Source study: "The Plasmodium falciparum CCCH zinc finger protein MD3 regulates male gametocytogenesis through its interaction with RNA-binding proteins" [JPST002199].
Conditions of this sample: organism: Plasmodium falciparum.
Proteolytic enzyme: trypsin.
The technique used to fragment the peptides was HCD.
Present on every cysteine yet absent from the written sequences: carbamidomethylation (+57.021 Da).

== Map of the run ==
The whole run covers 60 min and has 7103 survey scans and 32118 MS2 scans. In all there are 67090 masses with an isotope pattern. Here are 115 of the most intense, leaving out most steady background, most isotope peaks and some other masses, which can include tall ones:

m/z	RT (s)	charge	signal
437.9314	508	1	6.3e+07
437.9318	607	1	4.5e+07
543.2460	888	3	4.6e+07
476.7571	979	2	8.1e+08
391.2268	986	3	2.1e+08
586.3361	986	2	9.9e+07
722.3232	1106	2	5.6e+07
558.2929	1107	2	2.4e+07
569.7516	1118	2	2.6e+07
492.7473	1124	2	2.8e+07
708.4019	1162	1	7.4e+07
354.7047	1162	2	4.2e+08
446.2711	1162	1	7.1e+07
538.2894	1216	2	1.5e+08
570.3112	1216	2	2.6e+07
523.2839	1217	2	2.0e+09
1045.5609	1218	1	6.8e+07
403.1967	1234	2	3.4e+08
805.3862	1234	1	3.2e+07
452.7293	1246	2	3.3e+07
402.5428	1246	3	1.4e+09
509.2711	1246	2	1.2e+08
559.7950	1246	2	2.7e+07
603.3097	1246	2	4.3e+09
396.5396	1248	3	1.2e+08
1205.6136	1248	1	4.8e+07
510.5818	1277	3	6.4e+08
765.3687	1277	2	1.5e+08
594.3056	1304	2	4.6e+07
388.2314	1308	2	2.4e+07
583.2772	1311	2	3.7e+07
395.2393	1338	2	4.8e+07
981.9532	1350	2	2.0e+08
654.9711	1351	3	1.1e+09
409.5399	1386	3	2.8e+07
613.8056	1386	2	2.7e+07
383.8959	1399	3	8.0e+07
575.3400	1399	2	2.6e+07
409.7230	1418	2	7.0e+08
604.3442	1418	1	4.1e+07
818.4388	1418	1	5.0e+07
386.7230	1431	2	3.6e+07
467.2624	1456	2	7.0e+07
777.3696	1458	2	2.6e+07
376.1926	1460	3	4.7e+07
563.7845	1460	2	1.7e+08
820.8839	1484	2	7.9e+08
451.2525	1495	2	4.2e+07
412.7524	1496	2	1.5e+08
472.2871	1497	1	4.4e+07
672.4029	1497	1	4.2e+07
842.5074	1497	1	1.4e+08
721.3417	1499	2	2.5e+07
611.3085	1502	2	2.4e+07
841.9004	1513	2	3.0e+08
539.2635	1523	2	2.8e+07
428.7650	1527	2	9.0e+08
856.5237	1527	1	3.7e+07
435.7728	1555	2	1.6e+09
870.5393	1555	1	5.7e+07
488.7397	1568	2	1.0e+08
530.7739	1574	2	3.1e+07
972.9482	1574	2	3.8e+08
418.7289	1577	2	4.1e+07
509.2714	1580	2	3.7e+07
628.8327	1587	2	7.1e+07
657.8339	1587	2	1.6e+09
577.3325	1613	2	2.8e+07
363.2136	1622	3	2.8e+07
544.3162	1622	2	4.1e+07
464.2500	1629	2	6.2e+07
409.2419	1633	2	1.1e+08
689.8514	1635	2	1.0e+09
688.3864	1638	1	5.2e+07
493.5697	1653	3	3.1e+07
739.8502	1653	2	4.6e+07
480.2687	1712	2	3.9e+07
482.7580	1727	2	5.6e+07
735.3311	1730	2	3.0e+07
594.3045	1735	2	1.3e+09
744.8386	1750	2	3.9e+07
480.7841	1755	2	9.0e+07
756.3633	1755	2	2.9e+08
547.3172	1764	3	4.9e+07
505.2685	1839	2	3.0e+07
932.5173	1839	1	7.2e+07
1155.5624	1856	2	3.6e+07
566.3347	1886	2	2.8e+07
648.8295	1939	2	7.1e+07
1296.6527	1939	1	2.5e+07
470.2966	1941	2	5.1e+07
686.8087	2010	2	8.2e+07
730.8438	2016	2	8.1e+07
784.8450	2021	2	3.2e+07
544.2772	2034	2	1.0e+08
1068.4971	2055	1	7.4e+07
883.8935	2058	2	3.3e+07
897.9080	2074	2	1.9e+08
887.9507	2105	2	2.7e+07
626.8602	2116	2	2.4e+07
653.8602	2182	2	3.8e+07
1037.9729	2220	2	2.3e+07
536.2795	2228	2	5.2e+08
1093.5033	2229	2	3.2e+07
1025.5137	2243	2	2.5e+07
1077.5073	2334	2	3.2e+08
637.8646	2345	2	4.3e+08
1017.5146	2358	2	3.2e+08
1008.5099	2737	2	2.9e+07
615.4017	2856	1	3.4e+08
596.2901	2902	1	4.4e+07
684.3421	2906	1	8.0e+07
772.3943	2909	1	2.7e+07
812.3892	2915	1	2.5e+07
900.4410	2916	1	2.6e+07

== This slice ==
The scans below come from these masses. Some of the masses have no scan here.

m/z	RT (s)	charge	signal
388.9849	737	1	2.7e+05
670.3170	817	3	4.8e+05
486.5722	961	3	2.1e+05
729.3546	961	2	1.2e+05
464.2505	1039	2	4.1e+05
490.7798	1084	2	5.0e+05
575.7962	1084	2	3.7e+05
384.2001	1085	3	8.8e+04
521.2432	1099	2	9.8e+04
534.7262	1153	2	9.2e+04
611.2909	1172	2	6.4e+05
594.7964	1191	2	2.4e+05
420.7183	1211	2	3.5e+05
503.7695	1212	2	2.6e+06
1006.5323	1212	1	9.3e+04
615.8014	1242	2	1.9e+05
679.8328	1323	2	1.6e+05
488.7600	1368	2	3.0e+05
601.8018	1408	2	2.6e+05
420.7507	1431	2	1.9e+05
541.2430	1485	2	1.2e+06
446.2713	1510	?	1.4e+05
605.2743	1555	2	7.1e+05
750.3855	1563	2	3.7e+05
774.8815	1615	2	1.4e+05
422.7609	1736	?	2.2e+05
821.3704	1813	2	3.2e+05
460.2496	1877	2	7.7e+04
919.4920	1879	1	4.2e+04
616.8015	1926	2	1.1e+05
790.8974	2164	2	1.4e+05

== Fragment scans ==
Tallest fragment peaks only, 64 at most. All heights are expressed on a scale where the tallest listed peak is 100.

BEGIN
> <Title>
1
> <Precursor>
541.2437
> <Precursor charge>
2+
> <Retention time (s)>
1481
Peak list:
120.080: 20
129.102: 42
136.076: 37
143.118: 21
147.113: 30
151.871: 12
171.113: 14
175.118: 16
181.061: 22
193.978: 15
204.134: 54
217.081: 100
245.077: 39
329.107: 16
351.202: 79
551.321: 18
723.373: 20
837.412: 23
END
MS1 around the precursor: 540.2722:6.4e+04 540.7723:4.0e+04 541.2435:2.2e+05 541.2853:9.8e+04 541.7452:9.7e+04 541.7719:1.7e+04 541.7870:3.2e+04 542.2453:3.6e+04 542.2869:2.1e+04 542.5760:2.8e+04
Fragment matches:
y1+: 147.113
y2+: 204.134
y3+: 351.202
y5+: 551.321
y7+: 723.373
y8+: 837.412
b2+: 245.077
y1-H2O+: 129.102
a2+: 217.081
F immonium: 120.080
First choice: DENGDSIFGK (confident)

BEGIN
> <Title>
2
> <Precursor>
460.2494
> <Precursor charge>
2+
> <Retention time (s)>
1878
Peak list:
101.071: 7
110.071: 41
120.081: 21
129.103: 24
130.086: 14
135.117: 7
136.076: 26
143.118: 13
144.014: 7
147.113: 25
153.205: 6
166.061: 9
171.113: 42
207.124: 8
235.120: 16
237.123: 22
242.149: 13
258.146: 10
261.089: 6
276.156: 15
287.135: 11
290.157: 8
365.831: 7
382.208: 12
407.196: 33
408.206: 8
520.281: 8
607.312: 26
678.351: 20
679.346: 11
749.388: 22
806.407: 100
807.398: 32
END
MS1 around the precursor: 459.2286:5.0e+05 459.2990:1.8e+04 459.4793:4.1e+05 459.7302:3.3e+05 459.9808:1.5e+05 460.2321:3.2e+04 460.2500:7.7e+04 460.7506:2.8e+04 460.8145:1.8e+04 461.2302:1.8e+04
Fragment matches:
y1+: 147.113
y2+: 276.156
y3+: 407.196
y4+: 520.281
y5+: 607.312
y6+: 678.351
y7+: 749.388
y8+: 806.407
b2+: 171.113
b3+: 242.149
y1-H2O+: 129.103
y1-NH3+: 130.086
y2-H2O+: 258.146
b5-H2O+: 382.208
a2+: 143.118
ME internal: 261.089
GAAS internal: 287.135
First choice: IGAASIMEK (confident)

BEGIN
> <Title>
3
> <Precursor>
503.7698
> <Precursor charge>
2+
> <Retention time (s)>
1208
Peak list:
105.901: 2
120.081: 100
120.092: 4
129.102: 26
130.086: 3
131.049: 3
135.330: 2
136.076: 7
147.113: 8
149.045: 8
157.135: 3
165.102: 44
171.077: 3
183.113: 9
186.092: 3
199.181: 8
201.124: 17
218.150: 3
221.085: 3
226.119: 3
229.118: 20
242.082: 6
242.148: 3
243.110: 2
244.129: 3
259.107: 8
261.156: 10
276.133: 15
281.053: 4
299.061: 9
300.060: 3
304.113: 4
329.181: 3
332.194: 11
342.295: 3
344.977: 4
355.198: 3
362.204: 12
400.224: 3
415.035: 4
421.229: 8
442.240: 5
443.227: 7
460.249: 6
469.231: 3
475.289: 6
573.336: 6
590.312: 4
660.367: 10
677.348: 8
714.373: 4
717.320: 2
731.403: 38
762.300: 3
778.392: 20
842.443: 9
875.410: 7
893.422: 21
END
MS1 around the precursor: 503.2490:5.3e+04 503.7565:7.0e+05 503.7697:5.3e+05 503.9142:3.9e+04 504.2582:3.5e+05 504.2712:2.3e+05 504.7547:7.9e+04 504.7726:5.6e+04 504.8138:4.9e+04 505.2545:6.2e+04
Fragment matches:
y1+: 147.113
y2+: 218.150
y3+: 332.194
y4+: 460.249
y5+: 573.336
y6+: 660.367
y7+: 731.403
b2+: 276.133
y1-H2O+: 129.102
y1-NH3+: 130.086
y2-NH3+: 201.124
y4-H2O+: 442.240
y4-NH3+: 443.227
y7-NH3+: 714.373
y8-NH3+: 842.443
y8-H2O++: 421.229
b2-NH3+: 259.107
LQ internal: 242.148
QN internal: 243.110
SLQ internal: 329.181
F immonium: 120.081
First choice: FQASLQNAK (confident)

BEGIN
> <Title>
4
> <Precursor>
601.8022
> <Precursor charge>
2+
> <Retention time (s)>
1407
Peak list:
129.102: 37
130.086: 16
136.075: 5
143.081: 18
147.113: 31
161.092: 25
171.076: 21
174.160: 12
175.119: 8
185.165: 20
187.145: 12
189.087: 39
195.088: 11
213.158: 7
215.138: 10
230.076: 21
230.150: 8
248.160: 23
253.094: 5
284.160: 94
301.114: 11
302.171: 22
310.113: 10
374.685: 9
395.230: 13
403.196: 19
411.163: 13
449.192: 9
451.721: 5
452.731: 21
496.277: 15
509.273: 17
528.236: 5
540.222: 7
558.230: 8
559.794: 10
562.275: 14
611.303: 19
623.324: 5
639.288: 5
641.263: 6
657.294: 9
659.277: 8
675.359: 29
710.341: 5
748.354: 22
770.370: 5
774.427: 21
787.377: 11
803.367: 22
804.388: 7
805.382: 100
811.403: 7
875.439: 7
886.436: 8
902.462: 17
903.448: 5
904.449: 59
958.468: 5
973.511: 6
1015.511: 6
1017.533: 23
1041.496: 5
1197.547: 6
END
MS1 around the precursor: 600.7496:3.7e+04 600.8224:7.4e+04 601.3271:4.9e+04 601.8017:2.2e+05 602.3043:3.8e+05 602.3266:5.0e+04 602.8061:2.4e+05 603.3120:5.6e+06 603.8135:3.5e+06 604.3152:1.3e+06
Fragment matches:
y1+: 175.119
y3+: 449.192
y4+: 562.275
y5+: 675.359
y6+: 774.427
b2+: 230.076
b3+: 301.114
b5+: 528.236
b4-H2O+: 411.163
First choice: DNAQVLINCR (fairly confident)

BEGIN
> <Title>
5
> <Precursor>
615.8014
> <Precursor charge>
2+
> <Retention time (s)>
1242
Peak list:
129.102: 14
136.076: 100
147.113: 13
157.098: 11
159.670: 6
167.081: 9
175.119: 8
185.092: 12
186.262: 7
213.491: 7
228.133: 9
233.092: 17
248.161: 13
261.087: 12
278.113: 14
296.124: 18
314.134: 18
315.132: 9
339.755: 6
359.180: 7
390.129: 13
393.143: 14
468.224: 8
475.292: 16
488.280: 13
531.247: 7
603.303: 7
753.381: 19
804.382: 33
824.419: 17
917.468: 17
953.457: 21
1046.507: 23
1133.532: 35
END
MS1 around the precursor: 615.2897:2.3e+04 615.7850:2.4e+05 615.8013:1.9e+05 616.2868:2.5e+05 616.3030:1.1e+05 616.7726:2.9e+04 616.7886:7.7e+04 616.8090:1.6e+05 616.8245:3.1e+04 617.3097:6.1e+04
Fragment matches:
y1+: 175.119
y4+: 488.280
y5+: 603.303
y7+: 804.382
y8+: 917.468
y9+: 1046.507
y10+: 1133.532
b2+: 185.092
b3+: 314.134
b2-H2O+: 167.081
b3-H2O+: 296.124
a2+: 157.098
First choice: PSEINSDIAER (confident)

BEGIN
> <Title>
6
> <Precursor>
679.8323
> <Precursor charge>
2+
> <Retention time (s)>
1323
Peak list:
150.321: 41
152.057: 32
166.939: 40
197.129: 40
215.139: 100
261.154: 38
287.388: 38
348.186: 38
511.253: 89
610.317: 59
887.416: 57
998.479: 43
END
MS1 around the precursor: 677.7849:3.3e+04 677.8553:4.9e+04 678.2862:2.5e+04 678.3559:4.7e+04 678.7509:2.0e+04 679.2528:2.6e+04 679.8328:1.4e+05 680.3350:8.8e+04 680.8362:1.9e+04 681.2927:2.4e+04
Fragment matches:
y2+: 261.154
y3+: 348.186
y4+: 511.253
y5+: 610.317
y7+: 887.416
a2+: 215.139
First choice: ELTQNYVYSNK (confident)

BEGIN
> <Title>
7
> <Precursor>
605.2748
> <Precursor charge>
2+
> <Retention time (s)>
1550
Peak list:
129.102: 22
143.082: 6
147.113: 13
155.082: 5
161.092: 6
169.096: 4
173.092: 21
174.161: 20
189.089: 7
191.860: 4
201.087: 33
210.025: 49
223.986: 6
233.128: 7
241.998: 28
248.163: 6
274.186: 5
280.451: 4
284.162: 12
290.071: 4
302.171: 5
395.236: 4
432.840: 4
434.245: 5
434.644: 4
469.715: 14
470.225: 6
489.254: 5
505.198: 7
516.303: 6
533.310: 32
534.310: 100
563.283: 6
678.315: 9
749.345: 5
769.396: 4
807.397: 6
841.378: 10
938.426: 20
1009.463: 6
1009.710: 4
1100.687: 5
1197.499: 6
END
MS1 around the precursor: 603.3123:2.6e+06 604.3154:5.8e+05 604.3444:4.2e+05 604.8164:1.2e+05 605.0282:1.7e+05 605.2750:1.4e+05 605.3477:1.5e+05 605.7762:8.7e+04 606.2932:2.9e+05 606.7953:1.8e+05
Fragment matches:
y1+: 147.113
y2+: 248.163
y3+: 434.245
y4+: 563.283
y5+: 678.315
y6+: 841.378
y7+: 938.426
y7++: 469.715
y8+: 1009.463
b2+: 201.087
y1-H2O+: 129.102
a2+: 173.092
PYDE internal: 505.198
First choice: AEAPYDEWTK (confident)

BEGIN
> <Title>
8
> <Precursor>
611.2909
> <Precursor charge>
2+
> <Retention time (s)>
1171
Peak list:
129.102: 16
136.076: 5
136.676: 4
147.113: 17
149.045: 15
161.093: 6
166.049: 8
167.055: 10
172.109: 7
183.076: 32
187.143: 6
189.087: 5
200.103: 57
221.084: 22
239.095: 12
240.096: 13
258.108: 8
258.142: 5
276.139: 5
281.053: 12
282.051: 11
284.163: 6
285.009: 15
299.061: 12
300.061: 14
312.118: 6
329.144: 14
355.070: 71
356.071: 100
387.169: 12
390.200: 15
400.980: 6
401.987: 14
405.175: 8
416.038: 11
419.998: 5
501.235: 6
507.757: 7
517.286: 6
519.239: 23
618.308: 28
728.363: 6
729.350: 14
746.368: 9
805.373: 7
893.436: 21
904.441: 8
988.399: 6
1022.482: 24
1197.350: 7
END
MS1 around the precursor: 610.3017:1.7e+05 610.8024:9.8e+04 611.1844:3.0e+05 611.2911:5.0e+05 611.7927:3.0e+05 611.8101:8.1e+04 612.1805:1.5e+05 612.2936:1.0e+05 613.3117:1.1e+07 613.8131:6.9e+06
Fragment matches:
y1+: 147.113
y3+: 390.200
y4+: 519.239
y5+: 618.308
y6+: 746.368
y7+: 893.436
y8+: 1022.482
b2+: 200.103
b3+: 329.144
y1-H2O+: 129.102
y2-H2O+: 258.142
y4-H2O+: 501.235
y6-H2O+: 728.363
y6-NH3+: 729.350
b2-NH3+: 183.076
b3-NH3+: 312.118
a2+: 172.109
QEF internal: 405.175
First choice: AQEFQVENEK (confident)

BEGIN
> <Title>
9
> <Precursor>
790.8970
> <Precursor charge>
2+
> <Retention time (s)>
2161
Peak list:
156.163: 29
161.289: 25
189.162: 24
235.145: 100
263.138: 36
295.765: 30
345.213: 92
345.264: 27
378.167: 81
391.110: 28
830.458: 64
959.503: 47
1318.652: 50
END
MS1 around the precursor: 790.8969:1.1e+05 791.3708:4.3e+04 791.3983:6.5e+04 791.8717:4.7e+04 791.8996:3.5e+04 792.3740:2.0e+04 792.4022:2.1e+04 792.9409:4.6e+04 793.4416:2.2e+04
Fragment matches:
y3+: 345.213
y8+: 830.458
y9+: 959.503
y12+: 1318.652
b2+: 263.138
b3+: 378.167
a2+: 235.145
First choice: YVDMIESGIIDPTK (fairly confident)

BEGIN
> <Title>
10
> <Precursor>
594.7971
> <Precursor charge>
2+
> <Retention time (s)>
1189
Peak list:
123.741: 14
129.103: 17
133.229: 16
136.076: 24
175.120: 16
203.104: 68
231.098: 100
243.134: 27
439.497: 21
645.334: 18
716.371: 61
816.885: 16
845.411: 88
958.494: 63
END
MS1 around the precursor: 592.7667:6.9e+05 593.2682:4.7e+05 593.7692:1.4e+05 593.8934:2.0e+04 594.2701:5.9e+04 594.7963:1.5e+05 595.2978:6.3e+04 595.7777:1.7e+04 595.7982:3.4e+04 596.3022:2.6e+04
Fragment matches:
y1+: 175.120
y5+: 645.334
y6+: 716.371
y7+: 845.411
y8+: 958.494
b2+: 231.098
a2+: 203.104
EI internal: 243.134
First choice: TEIEANNIER (confident)

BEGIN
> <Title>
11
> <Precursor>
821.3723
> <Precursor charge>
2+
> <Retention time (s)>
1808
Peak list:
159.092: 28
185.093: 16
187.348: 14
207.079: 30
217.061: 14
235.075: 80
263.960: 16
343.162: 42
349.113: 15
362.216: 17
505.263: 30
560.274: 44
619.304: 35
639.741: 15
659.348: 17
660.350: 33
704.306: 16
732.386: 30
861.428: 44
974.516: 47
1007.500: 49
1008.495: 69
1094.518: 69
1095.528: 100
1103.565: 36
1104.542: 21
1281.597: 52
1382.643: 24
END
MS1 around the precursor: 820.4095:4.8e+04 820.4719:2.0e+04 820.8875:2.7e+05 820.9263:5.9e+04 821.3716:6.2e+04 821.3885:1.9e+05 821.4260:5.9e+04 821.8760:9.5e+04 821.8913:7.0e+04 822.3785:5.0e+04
Fragment matches: nothing assigned
First choice: no reliable match

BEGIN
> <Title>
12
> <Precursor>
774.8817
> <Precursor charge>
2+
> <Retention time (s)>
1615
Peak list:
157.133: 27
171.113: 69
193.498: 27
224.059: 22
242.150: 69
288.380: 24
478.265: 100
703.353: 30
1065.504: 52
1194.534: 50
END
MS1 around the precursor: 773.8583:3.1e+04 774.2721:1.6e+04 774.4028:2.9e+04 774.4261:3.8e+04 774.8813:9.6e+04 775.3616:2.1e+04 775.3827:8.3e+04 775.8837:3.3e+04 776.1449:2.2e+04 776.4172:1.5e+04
Fragment matches:
y4+: 478.265
y12+: 1194.534
b2+: 171.113
b3+: 242.150
First choice: VAAIEGGEGDATPFSK (fairly confident)

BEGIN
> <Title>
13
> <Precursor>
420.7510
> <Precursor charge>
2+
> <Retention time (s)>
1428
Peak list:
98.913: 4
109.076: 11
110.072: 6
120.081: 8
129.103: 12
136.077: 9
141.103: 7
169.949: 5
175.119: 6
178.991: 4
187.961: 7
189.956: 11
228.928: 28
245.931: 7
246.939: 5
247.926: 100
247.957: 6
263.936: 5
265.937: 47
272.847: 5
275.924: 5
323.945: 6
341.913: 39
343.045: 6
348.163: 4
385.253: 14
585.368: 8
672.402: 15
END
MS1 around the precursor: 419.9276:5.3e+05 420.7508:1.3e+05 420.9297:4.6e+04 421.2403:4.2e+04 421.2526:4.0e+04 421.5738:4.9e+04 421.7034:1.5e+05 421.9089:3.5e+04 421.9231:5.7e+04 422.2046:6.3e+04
Fragment matches:
y1+: 175.119
y3+: 385.253
y5+: 585.368
y6+: 672.402
a2+: 141.103
First choice: APSSLPLR (fairly confident)

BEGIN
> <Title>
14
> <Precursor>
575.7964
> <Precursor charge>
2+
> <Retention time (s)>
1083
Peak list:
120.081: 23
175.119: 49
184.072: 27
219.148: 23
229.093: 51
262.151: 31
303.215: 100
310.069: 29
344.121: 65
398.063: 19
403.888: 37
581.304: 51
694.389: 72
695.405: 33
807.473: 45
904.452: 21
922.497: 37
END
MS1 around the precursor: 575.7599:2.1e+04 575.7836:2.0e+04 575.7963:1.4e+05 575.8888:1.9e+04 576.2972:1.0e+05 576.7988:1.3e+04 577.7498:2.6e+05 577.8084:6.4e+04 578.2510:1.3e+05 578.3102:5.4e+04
Fragment matches:
y1+: 175.119
y2+: 303.215
y4+: 581.304
y5+: 694.389
y6+: 807.473
y7+: 922.497
b2+: 229.093
b3+: 344.121
First choice: NNDIIYDKR (confident)

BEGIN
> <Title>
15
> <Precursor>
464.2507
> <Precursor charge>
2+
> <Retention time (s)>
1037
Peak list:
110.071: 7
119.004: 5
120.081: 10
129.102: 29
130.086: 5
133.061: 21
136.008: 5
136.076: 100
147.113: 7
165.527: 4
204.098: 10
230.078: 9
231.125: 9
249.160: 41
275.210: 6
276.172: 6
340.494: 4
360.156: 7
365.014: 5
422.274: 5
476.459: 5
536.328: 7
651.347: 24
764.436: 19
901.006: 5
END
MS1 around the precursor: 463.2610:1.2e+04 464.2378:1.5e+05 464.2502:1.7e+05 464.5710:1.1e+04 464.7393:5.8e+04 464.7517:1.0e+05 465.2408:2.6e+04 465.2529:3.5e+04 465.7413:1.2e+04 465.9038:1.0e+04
Fragment matches:
y1+: 147.113
y2+: 275.210
y3+: 422.274
y4+: 536.328
y5+: 651.347
y6+: 764.436
y1-H2O+: 129.102
y1-NH3+: 130.086
a2+: 249.160
DN internal: 230.078
FK internal: 276.172
F immonium: 120.081
Y immonium: 136.076
First choice: YLDNFKK (leaning) / YIDNFKK (doubtful)
I/L variants: identical fragment masses.

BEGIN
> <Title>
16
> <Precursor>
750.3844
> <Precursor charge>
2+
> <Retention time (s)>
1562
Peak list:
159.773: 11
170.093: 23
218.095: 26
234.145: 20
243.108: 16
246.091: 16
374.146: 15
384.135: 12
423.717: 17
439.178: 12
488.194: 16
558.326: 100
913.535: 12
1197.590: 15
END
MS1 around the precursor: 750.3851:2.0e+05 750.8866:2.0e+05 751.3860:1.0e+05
Fragment matches:
y2+: 234.145
y5+: 558.326
b2+: 246.091
b3+: 374.146
b4+: 488.194
a2+: 218.095
QN internal: 243.108
First choice: NMQNVQNIPNISK (fairly confident)

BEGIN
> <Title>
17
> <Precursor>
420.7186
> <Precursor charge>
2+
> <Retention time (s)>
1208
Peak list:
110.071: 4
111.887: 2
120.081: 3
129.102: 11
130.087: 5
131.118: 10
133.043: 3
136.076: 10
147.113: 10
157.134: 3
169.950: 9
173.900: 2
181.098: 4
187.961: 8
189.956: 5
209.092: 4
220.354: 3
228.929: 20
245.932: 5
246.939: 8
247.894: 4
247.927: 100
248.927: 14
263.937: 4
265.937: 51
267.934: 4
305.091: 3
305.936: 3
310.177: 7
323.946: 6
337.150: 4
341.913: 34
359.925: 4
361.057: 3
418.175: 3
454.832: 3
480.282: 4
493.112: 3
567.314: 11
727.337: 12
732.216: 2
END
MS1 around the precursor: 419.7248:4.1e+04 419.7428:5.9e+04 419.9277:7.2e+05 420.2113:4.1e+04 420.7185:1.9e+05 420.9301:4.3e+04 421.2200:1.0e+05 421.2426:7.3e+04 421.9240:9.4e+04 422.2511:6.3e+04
Fragment matches:
y1+: 147.113
y2+: 310.177
y4+: 480.282
y5+: 567.314
b4+: 418.175
y1-H2O+: 129.102
y1-NH3+: 130.087
C(cam) immonium: 133.043
Y immonium: 136.076
First choice: LCSGLYK (fairly confident)

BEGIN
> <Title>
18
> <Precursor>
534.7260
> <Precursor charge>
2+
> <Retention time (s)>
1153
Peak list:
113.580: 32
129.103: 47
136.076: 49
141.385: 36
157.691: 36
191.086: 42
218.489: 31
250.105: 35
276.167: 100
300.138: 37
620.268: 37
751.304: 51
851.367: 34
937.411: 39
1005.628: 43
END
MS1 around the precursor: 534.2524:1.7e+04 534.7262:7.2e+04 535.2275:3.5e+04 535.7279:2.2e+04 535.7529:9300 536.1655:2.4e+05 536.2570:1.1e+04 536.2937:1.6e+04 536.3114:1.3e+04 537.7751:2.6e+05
Fragment matches:
y2+: 276.167
y5+: 620.268
y6+: 751.304
y8+: 937.411
b3-H2O+: 300.138
a2+: 191.086
First choice: MSVMNDDTR (confident)

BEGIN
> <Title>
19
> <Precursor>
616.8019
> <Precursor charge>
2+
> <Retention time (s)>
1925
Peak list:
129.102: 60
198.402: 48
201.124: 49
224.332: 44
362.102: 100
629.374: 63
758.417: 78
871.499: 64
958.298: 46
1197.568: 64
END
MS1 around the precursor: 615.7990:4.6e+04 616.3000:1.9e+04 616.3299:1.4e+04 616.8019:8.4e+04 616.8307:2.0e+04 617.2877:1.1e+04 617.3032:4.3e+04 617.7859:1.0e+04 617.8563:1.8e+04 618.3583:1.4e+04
Fragment matches:
y5+: 629.374
y6+: 758.417
y7+: 871.499
b3+: 362.102
First choice: MDDIENIINR (fairly confident)

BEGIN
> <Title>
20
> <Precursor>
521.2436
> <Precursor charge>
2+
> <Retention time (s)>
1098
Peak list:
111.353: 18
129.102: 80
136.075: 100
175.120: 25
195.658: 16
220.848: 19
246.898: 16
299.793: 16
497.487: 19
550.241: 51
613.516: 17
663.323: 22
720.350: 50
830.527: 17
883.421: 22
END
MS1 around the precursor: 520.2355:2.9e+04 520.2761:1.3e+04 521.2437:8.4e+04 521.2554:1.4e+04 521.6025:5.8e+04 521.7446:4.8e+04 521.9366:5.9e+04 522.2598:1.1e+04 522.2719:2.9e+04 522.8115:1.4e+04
Fragment matches:
y1+: 175.120
y4+: 550.241
y5+: 663.323
y6+: 720.350
y7+: 883.421
Y immonium: 136.075
First choice: GTYGLSCQR (fairly confident)

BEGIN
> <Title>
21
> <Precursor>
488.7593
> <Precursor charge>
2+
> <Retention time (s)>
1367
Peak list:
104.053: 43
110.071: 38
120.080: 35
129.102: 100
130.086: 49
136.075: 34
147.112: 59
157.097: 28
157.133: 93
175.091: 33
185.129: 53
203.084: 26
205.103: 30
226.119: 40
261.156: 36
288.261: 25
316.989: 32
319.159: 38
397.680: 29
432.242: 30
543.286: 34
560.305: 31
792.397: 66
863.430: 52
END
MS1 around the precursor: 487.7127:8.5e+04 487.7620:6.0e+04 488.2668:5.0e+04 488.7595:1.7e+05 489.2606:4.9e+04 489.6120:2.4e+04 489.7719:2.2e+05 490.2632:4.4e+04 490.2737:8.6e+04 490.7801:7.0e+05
Fragment matches:
y1+: 147.112
y3+: 319.159
y4+: 432.242
y5+: 560.305
y7+: 792.397
y8+: 863.430
b2+: 185.129
y1-H2O+: 129.102
y1-NH3+: 130.086
y5-NH3+: 543.286
a2+: 157.133
M immonium: 104.053
First choice: IATMQIDGK (confident)

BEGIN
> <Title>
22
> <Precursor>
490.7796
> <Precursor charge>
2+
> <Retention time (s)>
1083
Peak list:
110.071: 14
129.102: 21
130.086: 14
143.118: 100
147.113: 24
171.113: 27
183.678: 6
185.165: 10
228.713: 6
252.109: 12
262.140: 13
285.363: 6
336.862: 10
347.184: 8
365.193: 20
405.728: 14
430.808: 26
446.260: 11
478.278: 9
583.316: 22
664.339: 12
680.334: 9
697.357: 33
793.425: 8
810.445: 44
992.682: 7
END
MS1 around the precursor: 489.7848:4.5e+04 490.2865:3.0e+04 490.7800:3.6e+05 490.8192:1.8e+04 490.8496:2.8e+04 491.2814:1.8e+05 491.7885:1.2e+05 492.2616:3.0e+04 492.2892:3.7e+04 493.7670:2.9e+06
Fragment matches:
y1+: 147.113
y2+: 262.140
y4+: 446.260
y5+: 583.316
y6+: 697.357
y7+: 810.445
y7++: 405.728
b2+: 171.113
y1-H2O+: 129.102
y1-NH3+: 130.086
y6-NH3+: 680.334
y7-NH3+: 793.425
a2+: 143.118
NH internal: 252.109
INH internal: 365.193
INHL internal: 478.278
H immonium: 110.071
First choice: AVINHLADK (confident)

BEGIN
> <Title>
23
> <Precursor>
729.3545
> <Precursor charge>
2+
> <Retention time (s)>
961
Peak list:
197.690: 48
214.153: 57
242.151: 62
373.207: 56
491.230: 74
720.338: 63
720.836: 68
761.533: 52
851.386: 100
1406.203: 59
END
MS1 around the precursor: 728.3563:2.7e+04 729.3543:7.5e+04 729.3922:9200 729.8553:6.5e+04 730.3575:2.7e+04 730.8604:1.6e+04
Fragment matches:
y3+: 373.207
y7+: 851.386
b2+: 242.151
b4-NH3+: 491.230
a2+: 214.153
precursor-H2O++: 720.338
precursor-NH3++: 720.836
First choice: QIEHVYNNSPEK (fairly confident)

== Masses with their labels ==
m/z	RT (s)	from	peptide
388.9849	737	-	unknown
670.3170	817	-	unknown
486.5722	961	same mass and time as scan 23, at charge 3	QIEHVYNNSPEK
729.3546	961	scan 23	QIEHVYNNSPEK
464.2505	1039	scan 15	YLDNFKK (I or L uncertain)
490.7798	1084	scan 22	AVINHLADK
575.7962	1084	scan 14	NNDIIYDKR
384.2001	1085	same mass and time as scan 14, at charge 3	NNDIIYDKR
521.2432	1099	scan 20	GTYGLSCQR
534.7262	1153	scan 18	MSVMNDDTR
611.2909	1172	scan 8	AQEFQVENEK
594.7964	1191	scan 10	TEIEANNIER
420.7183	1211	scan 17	LCSGLYK
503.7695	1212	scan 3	FQASLQNAK
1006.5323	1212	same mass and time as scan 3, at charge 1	FQASLQNAK
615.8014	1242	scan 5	PSEINSDIAER
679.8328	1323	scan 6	ELTQNYVYSNK
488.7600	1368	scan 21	IATMQIDGK
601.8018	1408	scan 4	DNAQVLINCR
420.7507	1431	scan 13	APSSLPLR
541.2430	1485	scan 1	DENGDSIFGK
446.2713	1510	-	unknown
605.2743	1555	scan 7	AEAPYDEWTK
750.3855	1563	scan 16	NMQNVQNIPNISK
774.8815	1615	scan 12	VAAIEGGEGDATPFSK
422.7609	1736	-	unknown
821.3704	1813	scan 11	unknown
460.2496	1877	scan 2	IGAASIMEK
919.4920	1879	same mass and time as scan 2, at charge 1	IGAASIMEK
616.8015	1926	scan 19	MDDIENIINR
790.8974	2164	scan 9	YVDMIESGIIDPTK